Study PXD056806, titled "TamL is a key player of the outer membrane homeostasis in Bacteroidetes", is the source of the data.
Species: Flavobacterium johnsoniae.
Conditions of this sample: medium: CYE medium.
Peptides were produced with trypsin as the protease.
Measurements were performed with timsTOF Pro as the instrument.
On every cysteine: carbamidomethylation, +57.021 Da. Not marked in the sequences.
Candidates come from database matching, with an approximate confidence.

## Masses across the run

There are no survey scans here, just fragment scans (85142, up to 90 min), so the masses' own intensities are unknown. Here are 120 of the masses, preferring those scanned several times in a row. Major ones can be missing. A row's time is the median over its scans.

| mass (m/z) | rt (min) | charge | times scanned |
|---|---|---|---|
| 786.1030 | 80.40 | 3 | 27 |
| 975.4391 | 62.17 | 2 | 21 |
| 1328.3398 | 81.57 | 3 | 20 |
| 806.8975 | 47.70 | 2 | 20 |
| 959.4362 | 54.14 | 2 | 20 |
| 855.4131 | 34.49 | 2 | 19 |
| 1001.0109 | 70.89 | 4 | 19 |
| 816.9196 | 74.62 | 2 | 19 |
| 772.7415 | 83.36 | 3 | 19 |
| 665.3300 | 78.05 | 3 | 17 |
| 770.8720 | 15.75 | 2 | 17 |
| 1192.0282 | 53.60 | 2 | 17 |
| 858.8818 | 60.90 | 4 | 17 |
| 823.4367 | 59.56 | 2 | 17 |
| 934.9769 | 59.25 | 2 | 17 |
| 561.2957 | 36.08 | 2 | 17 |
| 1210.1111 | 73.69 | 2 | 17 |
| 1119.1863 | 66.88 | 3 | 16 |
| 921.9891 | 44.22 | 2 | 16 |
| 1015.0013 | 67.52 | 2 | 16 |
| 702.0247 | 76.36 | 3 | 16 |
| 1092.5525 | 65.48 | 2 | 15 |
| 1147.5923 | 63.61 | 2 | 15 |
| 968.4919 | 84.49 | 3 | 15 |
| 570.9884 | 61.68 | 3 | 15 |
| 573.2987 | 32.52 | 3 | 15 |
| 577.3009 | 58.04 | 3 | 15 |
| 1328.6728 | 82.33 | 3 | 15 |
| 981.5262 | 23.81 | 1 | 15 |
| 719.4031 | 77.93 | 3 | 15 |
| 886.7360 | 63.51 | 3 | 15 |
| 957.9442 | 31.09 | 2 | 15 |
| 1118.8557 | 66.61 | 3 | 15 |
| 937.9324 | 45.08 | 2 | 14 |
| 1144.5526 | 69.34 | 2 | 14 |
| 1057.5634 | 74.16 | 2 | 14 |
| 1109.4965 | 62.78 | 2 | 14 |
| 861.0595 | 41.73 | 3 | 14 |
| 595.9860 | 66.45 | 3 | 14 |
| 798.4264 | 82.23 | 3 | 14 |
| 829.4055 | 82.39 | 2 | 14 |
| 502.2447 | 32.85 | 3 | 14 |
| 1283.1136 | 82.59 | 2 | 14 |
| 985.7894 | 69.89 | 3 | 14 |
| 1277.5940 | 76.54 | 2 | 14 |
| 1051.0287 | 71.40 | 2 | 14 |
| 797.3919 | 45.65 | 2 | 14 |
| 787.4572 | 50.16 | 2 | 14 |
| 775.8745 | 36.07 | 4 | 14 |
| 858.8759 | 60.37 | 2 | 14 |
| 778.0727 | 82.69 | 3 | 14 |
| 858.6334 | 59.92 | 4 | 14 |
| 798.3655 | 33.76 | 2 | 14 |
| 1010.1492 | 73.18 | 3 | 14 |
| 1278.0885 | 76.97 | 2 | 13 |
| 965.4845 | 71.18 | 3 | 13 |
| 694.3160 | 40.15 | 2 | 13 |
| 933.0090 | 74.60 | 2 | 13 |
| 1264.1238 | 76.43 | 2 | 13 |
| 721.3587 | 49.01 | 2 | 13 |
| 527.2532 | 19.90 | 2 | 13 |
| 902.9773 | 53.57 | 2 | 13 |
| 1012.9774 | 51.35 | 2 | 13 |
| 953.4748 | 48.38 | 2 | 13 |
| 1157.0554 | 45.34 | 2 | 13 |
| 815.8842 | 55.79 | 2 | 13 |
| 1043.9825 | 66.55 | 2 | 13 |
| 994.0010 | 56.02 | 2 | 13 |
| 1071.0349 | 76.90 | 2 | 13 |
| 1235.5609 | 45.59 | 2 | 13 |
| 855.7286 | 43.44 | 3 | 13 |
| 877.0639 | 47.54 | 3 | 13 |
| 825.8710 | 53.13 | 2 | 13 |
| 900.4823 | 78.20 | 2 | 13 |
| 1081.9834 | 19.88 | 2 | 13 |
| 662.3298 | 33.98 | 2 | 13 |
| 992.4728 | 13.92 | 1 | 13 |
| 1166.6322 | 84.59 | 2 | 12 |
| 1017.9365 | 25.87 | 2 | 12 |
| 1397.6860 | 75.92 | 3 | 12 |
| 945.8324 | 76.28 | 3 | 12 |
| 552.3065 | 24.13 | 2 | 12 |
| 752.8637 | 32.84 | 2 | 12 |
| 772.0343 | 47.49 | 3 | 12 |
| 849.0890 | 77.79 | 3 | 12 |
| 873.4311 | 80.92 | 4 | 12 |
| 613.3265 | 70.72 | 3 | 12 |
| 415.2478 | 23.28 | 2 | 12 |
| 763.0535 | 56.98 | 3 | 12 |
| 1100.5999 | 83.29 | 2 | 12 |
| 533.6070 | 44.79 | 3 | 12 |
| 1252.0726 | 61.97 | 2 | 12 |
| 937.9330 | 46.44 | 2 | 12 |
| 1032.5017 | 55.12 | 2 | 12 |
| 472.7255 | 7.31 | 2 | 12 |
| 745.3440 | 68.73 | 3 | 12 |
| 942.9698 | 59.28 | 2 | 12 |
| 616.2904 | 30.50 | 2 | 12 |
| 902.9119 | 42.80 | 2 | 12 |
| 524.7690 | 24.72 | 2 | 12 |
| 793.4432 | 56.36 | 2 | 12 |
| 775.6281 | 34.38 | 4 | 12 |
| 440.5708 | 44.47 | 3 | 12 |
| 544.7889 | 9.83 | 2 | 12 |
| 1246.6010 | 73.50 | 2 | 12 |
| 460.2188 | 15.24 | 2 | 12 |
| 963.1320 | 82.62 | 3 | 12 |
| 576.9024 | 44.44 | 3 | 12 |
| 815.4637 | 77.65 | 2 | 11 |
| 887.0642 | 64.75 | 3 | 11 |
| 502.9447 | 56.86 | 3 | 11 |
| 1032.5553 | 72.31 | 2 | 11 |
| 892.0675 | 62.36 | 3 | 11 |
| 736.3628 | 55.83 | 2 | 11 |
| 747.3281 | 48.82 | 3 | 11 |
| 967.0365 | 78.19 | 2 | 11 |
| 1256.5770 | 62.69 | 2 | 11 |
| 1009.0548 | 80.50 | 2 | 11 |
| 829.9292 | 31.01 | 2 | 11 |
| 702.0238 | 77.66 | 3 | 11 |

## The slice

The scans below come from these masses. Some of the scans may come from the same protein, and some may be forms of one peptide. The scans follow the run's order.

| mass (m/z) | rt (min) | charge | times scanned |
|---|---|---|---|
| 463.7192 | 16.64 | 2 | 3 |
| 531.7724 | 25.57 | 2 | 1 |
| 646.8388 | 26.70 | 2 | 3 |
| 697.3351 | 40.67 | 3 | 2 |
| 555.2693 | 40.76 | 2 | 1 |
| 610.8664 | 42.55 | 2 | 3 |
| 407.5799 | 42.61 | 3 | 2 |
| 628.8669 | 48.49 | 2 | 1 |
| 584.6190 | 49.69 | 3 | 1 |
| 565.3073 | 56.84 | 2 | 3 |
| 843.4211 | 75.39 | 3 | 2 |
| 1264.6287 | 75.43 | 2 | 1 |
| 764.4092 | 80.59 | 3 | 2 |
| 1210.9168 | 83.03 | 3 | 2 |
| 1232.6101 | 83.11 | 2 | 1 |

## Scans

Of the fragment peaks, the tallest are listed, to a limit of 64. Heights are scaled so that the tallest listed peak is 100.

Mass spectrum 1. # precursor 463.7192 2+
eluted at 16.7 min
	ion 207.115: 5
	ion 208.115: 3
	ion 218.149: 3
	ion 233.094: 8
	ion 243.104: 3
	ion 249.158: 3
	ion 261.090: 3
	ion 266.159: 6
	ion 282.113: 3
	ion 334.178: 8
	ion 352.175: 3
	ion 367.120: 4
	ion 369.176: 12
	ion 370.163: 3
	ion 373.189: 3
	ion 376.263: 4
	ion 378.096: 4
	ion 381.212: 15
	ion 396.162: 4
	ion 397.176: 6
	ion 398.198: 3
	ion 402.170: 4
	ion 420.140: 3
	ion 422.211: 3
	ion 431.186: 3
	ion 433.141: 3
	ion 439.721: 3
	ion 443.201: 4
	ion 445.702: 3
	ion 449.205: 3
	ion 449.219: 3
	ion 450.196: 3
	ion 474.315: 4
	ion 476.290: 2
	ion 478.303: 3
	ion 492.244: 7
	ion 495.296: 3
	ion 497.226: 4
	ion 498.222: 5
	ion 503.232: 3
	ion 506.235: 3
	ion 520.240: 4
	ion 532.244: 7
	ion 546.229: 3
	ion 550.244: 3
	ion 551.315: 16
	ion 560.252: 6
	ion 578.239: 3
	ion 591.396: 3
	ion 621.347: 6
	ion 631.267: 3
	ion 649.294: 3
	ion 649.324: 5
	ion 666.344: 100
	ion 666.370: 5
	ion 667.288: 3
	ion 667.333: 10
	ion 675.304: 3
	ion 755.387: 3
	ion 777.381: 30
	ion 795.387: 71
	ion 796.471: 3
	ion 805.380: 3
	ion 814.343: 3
Peaks accounted for:
m/z 218.149: y2
m/z 381.212: y3
m/z 551.315: y5
m/z 666.344: y6
m/z 795.387: y7
m/z 398.198: y7++
m/z 261.090: b2
m/z 433.141: b4
m/z 546.229: b5
m/z 649.324: y6-NH3
m/z 777.381: y7-H2O
m/z 233.094: a2
m/z 334.178: int GIY
m/z 449.205: int N(+0.98)GIY
Candidates, best first:
1. MEN(+0.98)GIYAK | 99%
Source protein: Peptidyl-prolyl cis-trans isomerase (Fjoh_2191, A5FHU6)

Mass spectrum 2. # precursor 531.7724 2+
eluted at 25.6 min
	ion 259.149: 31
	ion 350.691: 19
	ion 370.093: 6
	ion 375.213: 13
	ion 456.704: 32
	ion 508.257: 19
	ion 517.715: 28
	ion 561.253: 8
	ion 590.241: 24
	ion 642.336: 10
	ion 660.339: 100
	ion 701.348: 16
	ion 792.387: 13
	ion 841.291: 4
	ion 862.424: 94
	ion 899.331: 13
Peaks accounted for:
m/z 862.424: y10
m/z 660.339: b7
m/z 642.336: b7-H2O
Candidates, best first:
1. TVAMGSIGGGGR | 60%
2. another sequence or form | 40%
Source protein: Histidine--tRNA ligase (hisS, A5F9R5), if the peptide is right

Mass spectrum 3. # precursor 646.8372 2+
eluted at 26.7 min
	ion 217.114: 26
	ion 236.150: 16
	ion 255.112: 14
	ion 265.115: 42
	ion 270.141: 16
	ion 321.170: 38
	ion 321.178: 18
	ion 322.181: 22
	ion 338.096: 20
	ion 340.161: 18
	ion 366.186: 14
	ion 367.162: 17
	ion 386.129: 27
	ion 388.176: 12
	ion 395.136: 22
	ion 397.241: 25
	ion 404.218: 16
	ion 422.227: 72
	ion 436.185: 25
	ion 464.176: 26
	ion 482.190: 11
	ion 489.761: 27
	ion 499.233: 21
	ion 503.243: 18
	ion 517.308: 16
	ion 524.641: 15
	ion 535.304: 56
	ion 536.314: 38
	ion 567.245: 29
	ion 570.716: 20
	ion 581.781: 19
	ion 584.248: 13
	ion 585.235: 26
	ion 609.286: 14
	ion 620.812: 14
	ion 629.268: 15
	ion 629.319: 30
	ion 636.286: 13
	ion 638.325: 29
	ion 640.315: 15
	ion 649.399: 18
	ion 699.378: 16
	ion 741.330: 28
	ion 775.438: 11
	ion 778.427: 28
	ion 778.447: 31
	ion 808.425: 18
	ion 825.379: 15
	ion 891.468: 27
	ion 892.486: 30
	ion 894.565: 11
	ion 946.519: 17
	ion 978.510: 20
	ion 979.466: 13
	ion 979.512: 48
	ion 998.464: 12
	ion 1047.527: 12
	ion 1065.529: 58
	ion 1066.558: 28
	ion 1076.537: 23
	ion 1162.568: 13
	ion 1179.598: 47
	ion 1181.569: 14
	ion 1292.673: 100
Peaks accounted for:
m/z 321.178: y3
m/z 422.227: y4
m/z 535.304: y5
m/z 891.468: y8
m/z 978.510: y9
m/z 489.761: y9++
m/z 1065.529: y10
m/z 1179.598: y11
m/z 217.114: y2-NH3
m/z 404.218: y4-H2O
m/z 517.308: y5-H2O
m/z 1047.527: y10-H2O
m/z 1162.568: y11-NH3
m/z 581.781: y11-NH3++
m/z 741.330: b7-NH3
m/z 638.325: precursor-NH3++
m/z 1292.673: precursor
Candidates, best first:
1. LNSSNEILTSSK | 99%
Source protein: histidine kinase (Fjoh_2085, A5FI60)

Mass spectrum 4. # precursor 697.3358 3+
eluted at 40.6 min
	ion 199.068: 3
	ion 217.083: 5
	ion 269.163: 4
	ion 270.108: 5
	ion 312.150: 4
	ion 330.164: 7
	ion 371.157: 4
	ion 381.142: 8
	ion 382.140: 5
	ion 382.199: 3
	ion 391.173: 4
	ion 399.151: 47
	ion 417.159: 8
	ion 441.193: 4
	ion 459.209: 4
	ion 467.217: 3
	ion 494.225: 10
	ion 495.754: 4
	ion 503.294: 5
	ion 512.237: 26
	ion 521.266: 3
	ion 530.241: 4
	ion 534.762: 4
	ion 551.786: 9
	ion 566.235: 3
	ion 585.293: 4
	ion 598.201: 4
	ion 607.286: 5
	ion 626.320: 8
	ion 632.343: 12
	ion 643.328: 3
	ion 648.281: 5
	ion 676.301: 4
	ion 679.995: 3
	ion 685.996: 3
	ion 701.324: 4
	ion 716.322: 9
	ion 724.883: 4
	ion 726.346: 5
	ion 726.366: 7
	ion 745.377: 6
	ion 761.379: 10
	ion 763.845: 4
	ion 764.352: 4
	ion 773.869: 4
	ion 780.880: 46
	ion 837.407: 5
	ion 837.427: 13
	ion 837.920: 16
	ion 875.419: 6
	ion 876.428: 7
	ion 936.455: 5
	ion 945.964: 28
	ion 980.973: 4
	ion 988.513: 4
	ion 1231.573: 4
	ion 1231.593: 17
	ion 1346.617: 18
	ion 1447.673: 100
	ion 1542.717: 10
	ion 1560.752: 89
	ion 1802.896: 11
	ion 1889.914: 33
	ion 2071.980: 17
Peaks accounted for:
m/z 503.294: y4
m/z 632.343: y5
m/z 761.379: y6
m/z 875.419: y7
m/z 988.513: y8
m/z 551.786: y9++
m/z 1231.593: y10
m/z 1346.617: y11
m/z 1447.673: y12
m/z 1560.752: y13
m/z 780.880: y13++
m/z 837.427: y14++
m/z 1802.896: y15
m/z 1889.914: y16
m/z 980.973: y17++
m/z 417.159: b4
m/z 530.241: b5
m/z 643.328: b6
m/z 607.286: y10-H2O++
m/z 1542.717: y13-H2O
m/z 936.455: y16-H2O++
m/z 270.108: b3-H2O
m/z 399.151: b4-H2O
m/z 512.237: b5-H2O
m/z 726.366: b7-H2O
m/z 217.083: int SE
m/z 330.164: int SEL
m/z 459.209: int ITDE
Candidates, best first:
1. EASELITDENLNEEEAKR | 99%
Source protein: Type I restriction enzyme endonuclease subunit (Fjoh_4396, A5FBL4)

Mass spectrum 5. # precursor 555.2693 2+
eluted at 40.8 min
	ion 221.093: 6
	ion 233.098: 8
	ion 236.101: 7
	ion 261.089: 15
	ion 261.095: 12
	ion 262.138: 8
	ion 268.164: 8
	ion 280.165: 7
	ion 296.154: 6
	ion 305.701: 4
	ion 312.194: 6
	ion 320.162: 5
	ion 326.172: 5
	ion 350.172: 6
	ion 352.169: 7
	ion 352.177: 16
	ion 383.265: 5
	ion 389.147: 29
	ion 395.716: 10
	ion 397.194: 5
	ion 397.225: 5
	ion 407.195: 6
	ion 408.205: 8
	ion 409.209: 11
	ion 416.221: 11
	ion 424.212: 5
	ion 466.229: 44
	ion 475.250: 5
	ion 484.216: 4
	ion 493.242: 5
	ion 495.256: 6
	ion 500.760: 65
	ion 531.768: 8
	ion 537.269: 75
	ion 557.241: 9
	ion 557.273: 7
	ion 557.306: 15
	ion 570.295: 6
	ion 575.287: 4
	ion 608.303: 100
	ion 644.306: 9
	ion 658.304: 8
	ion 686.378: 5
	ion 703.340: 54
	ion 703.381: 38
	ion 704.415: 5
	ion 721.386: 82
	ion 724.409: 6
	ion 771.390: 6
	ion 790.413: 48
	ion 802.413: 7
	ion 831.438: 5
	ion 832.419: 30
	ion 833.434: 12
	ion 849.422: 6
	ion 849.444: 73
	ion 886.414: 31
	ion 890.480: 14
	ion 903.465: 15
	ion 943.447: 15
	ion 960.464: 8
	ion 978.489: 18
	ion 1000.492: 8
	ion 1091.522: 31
Peaks accounted for:
m/z 262.138: y2
m/z 409.209: y3
m/z 466.229: y4
m/z 537.269: y5
m/z 608.303: y6
m/z 721.386: y7
m/z 849.444: y8
m/z 978.489: y9
m/z 261.089: b2
m/z 389.147: b3
m/z 644.306: b6
m/z 703.381: y7-H2O
m/z 831.438: y8-H2O
m/z 832.419: y8-NH3
m/z 416.221: y8-H2O++
m/z 484.216: b4-H2O
m/z 233.098: a2
Candidates, best first:
1. MEQLAAGFDK | 99%
Source protein: Peptidyl-prolyl cis-trans isomerase (Fjoh_2191, A5FHU6)
Another precursor seems to contribute: GYVSPICVSK, charge 2, m/z 555.29; its peaks: b2 221.093, b3 320.162, b4 407.195, y4 493.242, y7 790.413

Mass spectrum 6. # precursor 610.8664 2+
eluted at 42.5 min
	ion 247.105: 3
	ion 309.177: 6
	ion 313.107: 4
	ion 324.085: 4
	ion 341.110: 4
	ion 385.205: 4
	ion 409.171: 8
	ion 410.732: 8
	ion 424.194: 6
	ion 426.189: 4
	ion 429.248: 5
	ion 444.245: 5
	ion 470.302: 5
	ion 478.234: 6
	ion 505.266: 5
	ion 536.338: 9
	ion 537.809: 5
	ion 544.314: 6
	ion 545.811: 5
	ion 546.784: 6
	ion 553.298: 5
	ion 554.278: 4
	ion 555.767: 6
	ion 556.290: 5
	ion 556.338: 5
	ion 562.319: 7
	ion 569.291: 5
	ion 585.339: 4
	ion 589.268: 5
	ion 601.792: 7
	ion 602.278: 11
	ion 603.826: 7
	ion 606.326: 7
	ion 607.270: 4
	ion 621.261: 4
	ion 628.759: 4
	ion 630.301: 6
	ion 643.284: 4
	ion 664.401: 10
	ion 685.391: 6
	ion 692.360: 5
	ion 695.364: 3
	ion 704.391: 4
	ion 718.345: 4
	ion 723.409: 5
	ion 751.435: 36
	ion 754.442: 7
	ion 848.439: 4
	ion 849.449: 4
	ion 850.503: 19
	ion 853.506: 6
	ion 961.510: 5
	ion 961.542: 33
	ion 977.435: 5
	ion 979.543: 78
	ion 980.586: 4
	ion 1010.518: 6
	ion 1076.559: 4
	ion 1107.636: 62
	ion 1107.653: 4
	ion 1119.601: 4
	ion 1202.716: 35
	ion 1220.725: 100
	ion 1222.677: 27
Peaks accounted for:
m/z 536.338: y4
m/z 664.401: y5
m/z 751.435: y6
m/z 850.503: y7
m/z 979.543: y8
m/z 1107.636: y9
m/z 470.302: b4
m/z 685.391: b6
m/z 848.439: b7
m/z 961.542: b8
m/z 537.809: b9++
m/z 545.811: y9-NH3++
m/z 1220.725: precursor
m/z 444.245: int KEVS
Candidates, best first:
1. IKEVSQYILK | 99%
Source protein: Type I restriction enzyme endonuclease subunit (Fjoh_4396, A5FBL4)

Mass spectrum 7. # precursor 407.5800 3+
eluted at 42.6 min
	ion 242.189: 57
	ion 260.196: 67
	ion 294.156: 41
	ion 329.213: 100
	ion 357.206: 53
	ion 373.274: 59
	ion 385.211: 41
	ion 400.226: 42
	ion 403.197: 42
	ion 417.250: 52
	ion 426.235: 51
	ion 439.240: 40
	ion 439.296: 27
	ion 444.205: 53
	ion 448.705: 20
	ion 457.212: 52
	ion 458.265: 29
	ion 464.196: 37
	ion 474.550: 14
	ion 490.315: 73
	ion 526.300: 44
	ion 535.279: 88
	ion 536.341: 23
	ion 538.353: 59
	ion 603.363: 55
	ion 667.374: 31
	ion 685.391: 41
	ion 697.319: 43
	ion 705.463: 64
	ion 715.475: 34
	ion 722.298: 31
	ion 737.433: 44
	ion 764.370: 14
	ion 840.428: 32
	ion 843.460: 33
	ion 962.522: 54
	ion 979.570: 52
Peaks accounted for:
m/z 260.196: y2
m/z 373.274: y3
m/z 536.341: y4
m/z 242.189: b2
m/z 685.391: b6
m/z 417.250: y7-NH3++
m/z 962.522: y8-NH3
m/z 667.374: b6-H2O
m/z 444.205: int EVSQ
Candidates, best first:
1. IKEVSQYILK | 90%
Source protein: Type I restriction enzyme endonuclease subunit (Fjoh_4396, A5FBL4)

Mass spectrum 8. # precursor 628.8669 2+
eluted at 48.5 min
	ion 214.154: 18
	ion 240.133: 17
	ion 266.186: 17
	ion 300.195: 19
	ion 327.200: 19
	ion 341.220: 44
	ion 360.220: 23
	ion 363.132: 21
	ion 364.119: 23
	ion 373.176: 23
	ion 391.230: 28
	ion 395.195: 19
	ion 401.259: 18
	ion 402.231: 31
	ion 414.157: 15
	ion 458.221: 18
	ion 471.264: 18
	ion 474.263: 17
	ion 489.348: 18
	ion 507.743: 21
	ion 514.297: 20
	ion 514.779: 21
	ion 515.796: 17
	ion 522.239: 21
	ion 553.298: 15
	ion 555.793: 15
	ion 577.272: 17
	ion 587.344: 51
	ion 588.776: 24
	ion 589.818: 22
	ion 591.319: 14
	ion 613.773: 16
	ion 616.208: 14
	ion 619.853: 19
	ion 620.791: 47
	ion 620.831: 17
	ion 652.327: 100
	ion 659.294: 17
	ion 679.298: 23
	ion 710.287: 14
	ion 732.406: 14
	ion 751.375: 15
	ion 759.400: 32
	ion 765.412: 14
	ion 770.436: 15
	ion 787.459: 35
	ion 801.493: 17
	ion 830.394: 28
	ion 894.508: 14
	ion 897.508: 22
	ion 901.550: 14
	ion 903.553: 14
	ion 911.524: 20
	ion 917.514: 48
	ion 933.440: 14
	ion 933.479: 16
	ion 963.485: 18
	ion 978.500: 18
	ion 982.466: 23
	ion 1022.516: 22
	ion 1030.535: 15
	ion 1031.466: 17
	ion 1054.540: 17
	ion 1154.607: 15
Peaks accounted for:
m/z 360.220: y3
m/z 474.263: y4
m/z 587.344: y5
m/z 787.459: y7
m/z 341.220: b3
m/z 897.508: b8
m/z 770.436: y7-NH3
m/z 619.853: precursor-H2O++
Candidates, best first:
1. IVQESILNVNK | 99%
Source protein: histidine kinase (Fjoh_2085, A5FI60)

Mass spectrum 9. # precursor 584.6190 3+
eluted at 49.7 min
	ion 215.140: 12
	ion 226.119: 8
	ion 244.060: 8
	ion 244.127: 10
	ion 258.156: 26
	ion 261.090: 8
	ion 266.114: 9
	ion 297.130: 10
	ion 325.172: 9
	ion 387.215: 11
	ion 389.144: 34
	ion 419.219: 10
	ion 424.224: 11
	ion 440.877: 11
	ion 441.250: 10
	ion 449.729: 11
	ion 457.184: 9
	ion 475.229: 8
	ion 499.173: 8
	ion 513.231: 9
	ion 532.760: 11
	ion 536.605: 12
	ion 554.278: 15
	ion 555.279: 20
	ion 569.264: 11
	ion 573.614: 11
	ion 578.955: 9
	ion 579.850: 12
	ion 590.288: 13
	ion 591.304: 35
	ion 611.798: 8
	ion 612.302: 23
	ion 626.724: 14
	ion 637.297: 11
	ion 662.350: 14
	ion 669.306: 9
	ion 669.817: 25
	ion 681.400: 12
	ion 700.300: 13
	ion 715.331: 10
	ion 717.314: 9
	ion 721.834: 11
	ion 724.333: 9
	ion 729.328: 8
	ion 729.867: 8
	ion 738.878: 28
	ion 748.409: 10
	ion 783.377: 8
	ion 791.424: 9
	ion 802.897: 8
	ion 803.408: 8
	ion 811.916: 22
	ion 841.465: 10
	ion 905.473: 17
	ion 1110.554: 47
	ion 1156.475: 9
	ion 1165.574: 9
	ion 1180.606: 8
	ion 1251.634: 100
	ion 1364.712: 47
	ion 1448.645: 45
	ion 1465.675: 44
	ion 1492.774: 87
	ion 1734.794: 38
Peaks accounted for:
m/z 662.350: y6
m/z 905.473: y8
m/z 555.279: y10++
m/z 1180.606: y11
m/z 1251.634: y12
m/z 1364.712: y13
m/z 802.897: y15++
m/z 700.300: b7
m/z 387.215: y7-NH3++
m/z 729.867: y14-NH3++
Candidates, best first:
1. M(+15.99)EQ(-17.03)LAAGFDKTESGLR | 40%
2. another sequence or form | 60%
Source protein: Peptidyl-prolyl cis-trans isomerase (Fjoh_2191, A5FHU6), if the peptide is right

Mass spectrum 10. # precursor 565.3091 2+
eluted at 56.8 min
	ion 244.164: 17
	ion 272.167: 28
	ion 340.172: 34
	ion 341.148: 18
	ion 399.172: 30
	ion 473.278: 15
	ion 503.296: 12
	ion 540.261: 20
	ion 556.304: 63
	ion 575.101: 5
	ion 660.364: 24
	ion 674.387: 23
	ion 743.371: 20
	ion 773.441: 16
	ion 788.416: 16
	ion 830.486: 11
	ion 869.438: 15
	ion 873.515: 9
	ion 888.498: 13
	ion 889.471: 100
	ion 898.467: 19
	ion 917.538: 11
Peaks accounted for: no assignments
Candidates, best first: unassigned

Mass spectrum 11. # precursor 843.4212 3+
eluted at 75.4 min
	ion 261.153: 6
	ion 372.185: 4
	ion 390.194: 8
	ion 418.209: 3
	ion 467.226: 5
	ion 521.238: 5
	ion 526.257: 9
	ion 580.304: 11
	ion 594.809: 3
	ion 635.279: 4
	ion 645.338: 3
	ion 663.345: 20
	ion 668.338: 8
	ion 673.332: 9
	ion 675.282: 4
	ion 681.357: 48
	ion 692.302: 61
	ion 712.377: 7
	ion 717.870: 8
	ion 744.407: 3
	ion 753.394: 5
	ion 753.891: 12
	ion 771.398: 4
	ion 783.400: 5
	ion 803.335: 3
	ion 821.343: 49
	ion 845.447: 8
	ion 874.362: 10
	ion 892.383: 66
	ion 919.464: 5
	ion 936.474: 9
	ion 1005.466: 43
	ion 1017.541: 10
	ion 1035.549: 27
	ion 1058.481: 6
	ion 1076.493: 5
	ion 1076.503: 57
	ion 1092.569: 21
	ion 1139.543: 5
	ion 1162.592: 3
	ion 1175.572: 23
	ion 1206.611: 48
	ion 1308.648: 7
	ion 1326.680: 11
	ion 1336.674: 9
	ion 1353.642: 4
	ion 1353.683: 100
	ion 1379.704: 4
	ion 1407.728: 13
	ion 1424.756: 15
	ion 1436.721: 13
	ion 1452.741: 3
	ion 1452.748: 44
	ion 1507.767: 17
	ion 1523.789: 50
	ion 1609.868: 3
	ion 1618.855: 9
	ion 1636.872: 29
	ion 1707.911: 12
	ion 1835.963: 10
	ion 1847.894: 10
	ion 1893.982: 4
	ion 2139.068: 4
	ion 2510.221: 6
Peaks accounted for:
m/z 261.153: y2
m/z 390.194: y3
m/z 521.238: y4
m/z 635.279: y5
m/z 692.302: y6
m/z 821.343: y7
m/z 892.383: y8
m/z 1005.466: y9
m/z 1076.503: y10
m/z 1175.572: y11
m/z 1847.894: y18
m/z 467.226: b4
m/z 580.304: b5
m/z 681.357: b6
m/z 936.474: b9
m/z 1035.549: b10
m/z 1092.569: b11
m/z 1206.611: b12
m/z 1353.683: b13
m/z 1452.748: b14
m/z 1523.789: b15
m/z 1636.872: b16
m/z 1707.911: b17
m/z 1893.982: b19
m/z 2139.068: b21
m/z 372.185: y3-H2O
m/z 675.282: y6-NH3
m/z 803.335: y7-H2O
m/z 874.362: y8-H2O
m/z 1058.481: y10-H2O
m/z 663.345: b6-H2O
m/z 1017.541: b10-H2O
m/z 594.809: b12-H2O++
m/z 1336.674: b13-NH3
m/z 668.338: b13-H2O++
m/z 717.870: b14-H2O++
m/z 753.394: b15-H2O++
m/z 753.891: b15-NH3++
m/z 1618.855: b16-H2O
m/z 845.447: b17-H2O++
m/z 1424.756: a14
m/z 418.209: int VGNF
Candidates, best first:
1. LTHDLTPGTVGNFVALAEGNMENK | 99%
Source protein: Peptidyl-prolyl cis-trans isomerase (Fjoh_2191, A5FHU6)

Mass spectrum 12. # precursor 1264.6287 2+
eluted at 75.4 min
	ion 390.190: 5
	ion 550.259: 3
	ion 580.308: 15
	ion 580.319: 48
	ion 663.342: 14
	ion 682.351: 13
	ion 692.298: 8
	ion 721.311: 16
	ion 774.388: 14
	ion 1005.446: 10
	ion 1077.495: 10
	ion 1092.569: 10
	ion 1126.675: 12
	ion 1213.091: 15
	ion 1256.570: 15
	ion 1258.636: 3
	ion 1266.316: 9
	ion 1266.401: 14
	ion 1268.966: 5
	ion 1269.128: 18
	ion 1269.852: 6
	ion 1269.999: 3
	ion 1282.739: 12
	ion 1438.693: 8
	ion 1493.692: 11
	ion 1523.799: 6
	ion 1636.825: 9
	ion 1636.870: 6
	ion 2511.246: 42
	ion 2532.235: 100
Same neutral mass as scan 11, in a different charge state and at about the same time. Recurring here: scan 11's b5, b11, b15, b16 and y6.
Peaks accounted for:
m/z 692.298: y6
m/z 1493.692: y14
m/z 580.308: b5
m/z 1092.569: b11
m/z 1523.799: b15
m/z 1636.870: b16
m/z 663.342: b6-H2O
Candidates, best first:
1. LTHDLTPGTVGNFVALAEGNMENK | 90%
Source protein: Peptidyl-prolyl cis-trans isomerase (Fjoh_2191, A5FHU6)

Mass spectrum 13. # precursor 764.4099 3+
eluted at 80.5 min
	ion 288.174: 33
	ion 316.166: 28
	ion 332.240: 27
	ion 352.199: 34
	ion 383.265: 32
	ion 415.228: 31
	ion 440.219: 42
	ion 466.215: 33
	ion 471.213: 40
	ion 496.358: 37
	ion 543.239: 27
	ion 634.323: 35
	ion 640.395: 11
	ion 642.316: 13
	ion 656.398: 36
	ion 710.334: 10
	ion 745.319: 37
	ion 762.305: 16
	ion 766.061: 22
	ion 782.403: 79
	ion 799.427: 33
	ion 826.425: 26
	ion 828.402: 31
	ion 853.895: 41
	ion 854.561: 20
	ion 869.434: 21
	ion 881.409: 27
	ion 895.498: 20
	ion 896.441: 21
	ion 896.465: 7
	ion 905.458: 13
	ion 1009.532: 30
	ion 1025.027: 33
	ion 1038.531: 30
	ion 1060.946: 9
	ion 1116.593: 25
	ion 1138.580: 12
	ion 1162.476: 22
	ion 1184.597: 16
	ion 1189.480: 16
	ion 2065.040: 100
Peaks accounted for:
m/z 782.403: y7
m/z 896.441: y8
m/z 1009.532: y9
m/z 1138.580: y10
m/z 2065.040: y19
m/z 440.219: y8-NH3++
m/z 316.166: int PFA
m/z 383.265: int AVLV
Candidates, best first:
1. LIPFAVLVGDQEINSNSYALK | 90%
Source protein: Histidine--tRNA ligase (hisS, A5F9R5)

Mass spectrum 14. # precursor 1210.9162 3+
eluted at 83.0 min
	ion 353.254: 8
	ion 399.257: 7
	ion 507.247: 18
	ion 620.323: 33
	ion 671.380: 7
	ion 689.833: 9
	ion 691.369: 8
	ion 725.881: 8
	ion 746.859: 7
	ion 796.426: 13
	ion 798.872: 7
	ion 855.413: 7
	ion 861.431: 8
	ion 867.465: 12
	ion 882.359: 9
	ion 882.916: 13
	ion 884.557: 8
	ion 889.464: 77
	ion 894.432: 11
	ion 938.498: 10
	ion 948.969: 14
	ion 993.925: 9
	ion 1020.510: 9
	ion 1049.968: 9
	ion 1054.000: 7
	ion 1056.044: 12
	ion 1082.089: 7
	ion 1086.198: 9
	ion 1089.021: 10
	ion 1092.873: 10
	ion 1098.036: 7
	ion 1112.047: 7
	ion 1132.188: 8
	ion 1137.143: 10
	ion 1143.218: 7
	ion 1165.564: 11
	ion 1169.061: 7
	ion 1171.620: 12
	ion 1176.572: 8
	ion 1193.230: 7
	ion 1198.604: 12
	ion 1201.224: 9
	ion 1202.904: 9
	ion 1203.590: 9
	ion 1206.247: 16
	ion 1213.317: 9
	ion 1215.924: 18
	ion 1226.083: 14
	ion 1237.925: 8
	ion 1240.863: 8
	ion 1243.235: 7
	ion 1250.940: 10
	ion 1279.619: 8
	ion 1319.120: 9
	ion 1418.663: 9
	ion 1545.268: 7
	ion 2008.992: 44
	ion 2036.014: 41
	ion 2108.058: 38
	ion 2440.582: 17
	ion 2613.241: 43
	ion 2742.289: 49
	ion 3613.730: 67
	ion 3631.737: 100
Peaks accounted for:
m/z 507.247: y5
m/z 620.323: y6
m/z 691.369: y7
m/z 889.464: y9
m/z 1165.564: y11
m/z 1279.619: y12
m/z 399.257: b4
m/z 796.426: b7
m/z 867.465: b8
m/z 938.498: b9
m/z 2008.992: b19
m/z 2108.058: b20
m/z 2613.241: b24
m/z 2742.289: b25
Candidates, best first:
1. IATIFSYAANEEQSAIGEIVDENFEPTALDSSAK | 90%
Source protein: Type I restriction enzyme endonuclease subunit (Fjoh_4396, A5FBL4)

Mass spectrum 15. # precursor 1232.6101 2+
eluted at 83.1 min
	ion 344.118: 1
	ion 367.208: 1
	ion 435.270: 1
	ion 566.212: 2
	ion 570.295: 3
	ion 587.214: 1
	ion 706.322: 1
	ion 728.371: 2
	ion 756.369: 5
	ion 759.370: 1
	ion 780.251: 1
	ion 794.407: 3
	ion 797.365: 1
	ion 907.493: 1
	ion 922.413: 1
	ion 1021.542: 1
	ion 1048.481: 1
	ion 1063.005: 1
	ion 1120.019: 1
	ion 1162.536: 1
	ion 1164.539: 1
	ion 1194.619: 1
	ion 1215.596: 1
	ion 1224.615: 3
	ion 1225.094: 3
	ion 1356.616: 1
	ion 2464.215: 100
Peaks accounted for:
m/z 794.407: y7
m/z 907.493: y8
m/z 1021.542: y9
m/z 570.295: b5
m/z 756.369: b6
m/z 1162.536: b10
Candidates, best first:
1. ILNNDWGSFDPLANLGQELYGK | 90%
Source protein: Glyoxylate/hydroxypyruvate reductase B (Fjoh_1909, A5FIN4)

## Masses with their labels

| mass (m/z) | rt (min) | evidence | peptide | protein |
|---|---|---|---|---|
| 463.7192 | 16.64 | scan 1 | MEN(+0.98)GIYAK | Peptidyl-prolyl cis-trans isomerase (A5FHU6) |
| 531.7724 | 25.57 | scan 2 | TVAMGSIGGGGR (uncertain) | hisS, if the peptide is right |
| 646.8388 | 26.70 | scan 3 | LNSSNEILTSSK | histidine kinase (A5FI60) |
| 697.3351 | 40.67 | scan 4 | EASELITDENLNEEEAKR | Type I restriction enzyme endonuclease subunit (A5FBL4) |
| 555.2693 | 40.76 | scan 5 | MEQLAAGFDK | Peptidyl-prolyl cis-trans isomerase (A5FHU6) |
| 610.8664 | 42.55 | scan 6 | IKEVSQYILK | Type I restriction enzyme endonuclease subunit (A5FBL4) |
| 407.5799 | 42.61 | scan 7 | IKEVSQYILK | Type I restriction enzyme endonuclease subunit (A5FBL4) |
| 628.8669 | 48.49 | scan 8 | IVQESILNVNK | histidine kinase (A5FI60) |
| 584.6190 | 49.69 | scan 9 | M(+15.99)EQ(-17.03)LAAGFDKTESGLR (only a guess) | Peptidyl-prolyl cis-trans isomerase (A5FHU6), if the peptide is right |
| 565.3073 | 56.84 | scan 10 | unassigned | - |
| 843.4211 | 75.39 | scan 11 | LTHDLTPGTVGNFVALAEGNMENK | Peptidyl-prolyl cis-trans isomerase (A5FHU6) |
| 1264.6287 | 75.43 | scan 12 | LTHDLTPGTVGNFVALAEGNMENK | Peptidyl-prolyl cis-trans isomerase (A5FHU6) |
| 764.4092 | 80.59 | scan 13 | LIPFAVLVGDQEINSNSYALK | hisS |
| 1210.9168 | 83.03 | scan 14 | IATIFSYAANEEQSAIGEIVDENFEPTALDSSAK | Type I restriction enzyme endonuclease subunit (A5FBL4) |
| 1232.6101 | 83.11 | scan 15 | ILNNDWGSFDPLANLGQELYGK | Glyoxylate/hydroxypyruvate reductase B (A5FIN4) |

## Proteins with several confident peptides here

- Scans 1, 5, 11 and 12: 3 peptides of Peptidyl-prolyl cis-trans isomerase (Fjoh_2191, A5FHU6). These scans cover residues 1-8, 20-43 and 192-201 of its 310 residues. Scan 9 may belong here too.
- Scans 3 and 8: 2 peptides of histidine kinase (Fjoh_2085, A5FI60). These scans cover residues 347-358 and 588-598 of its 680 residues.
- Scans 4, 6, 7 and 14: 3 peptides of Type I restriction enzyme endonuclease subunit (Fjoh_4396, A5FBL4). These scans cover residues 519-528, 576-609 and 964-981 of its 1038 residues.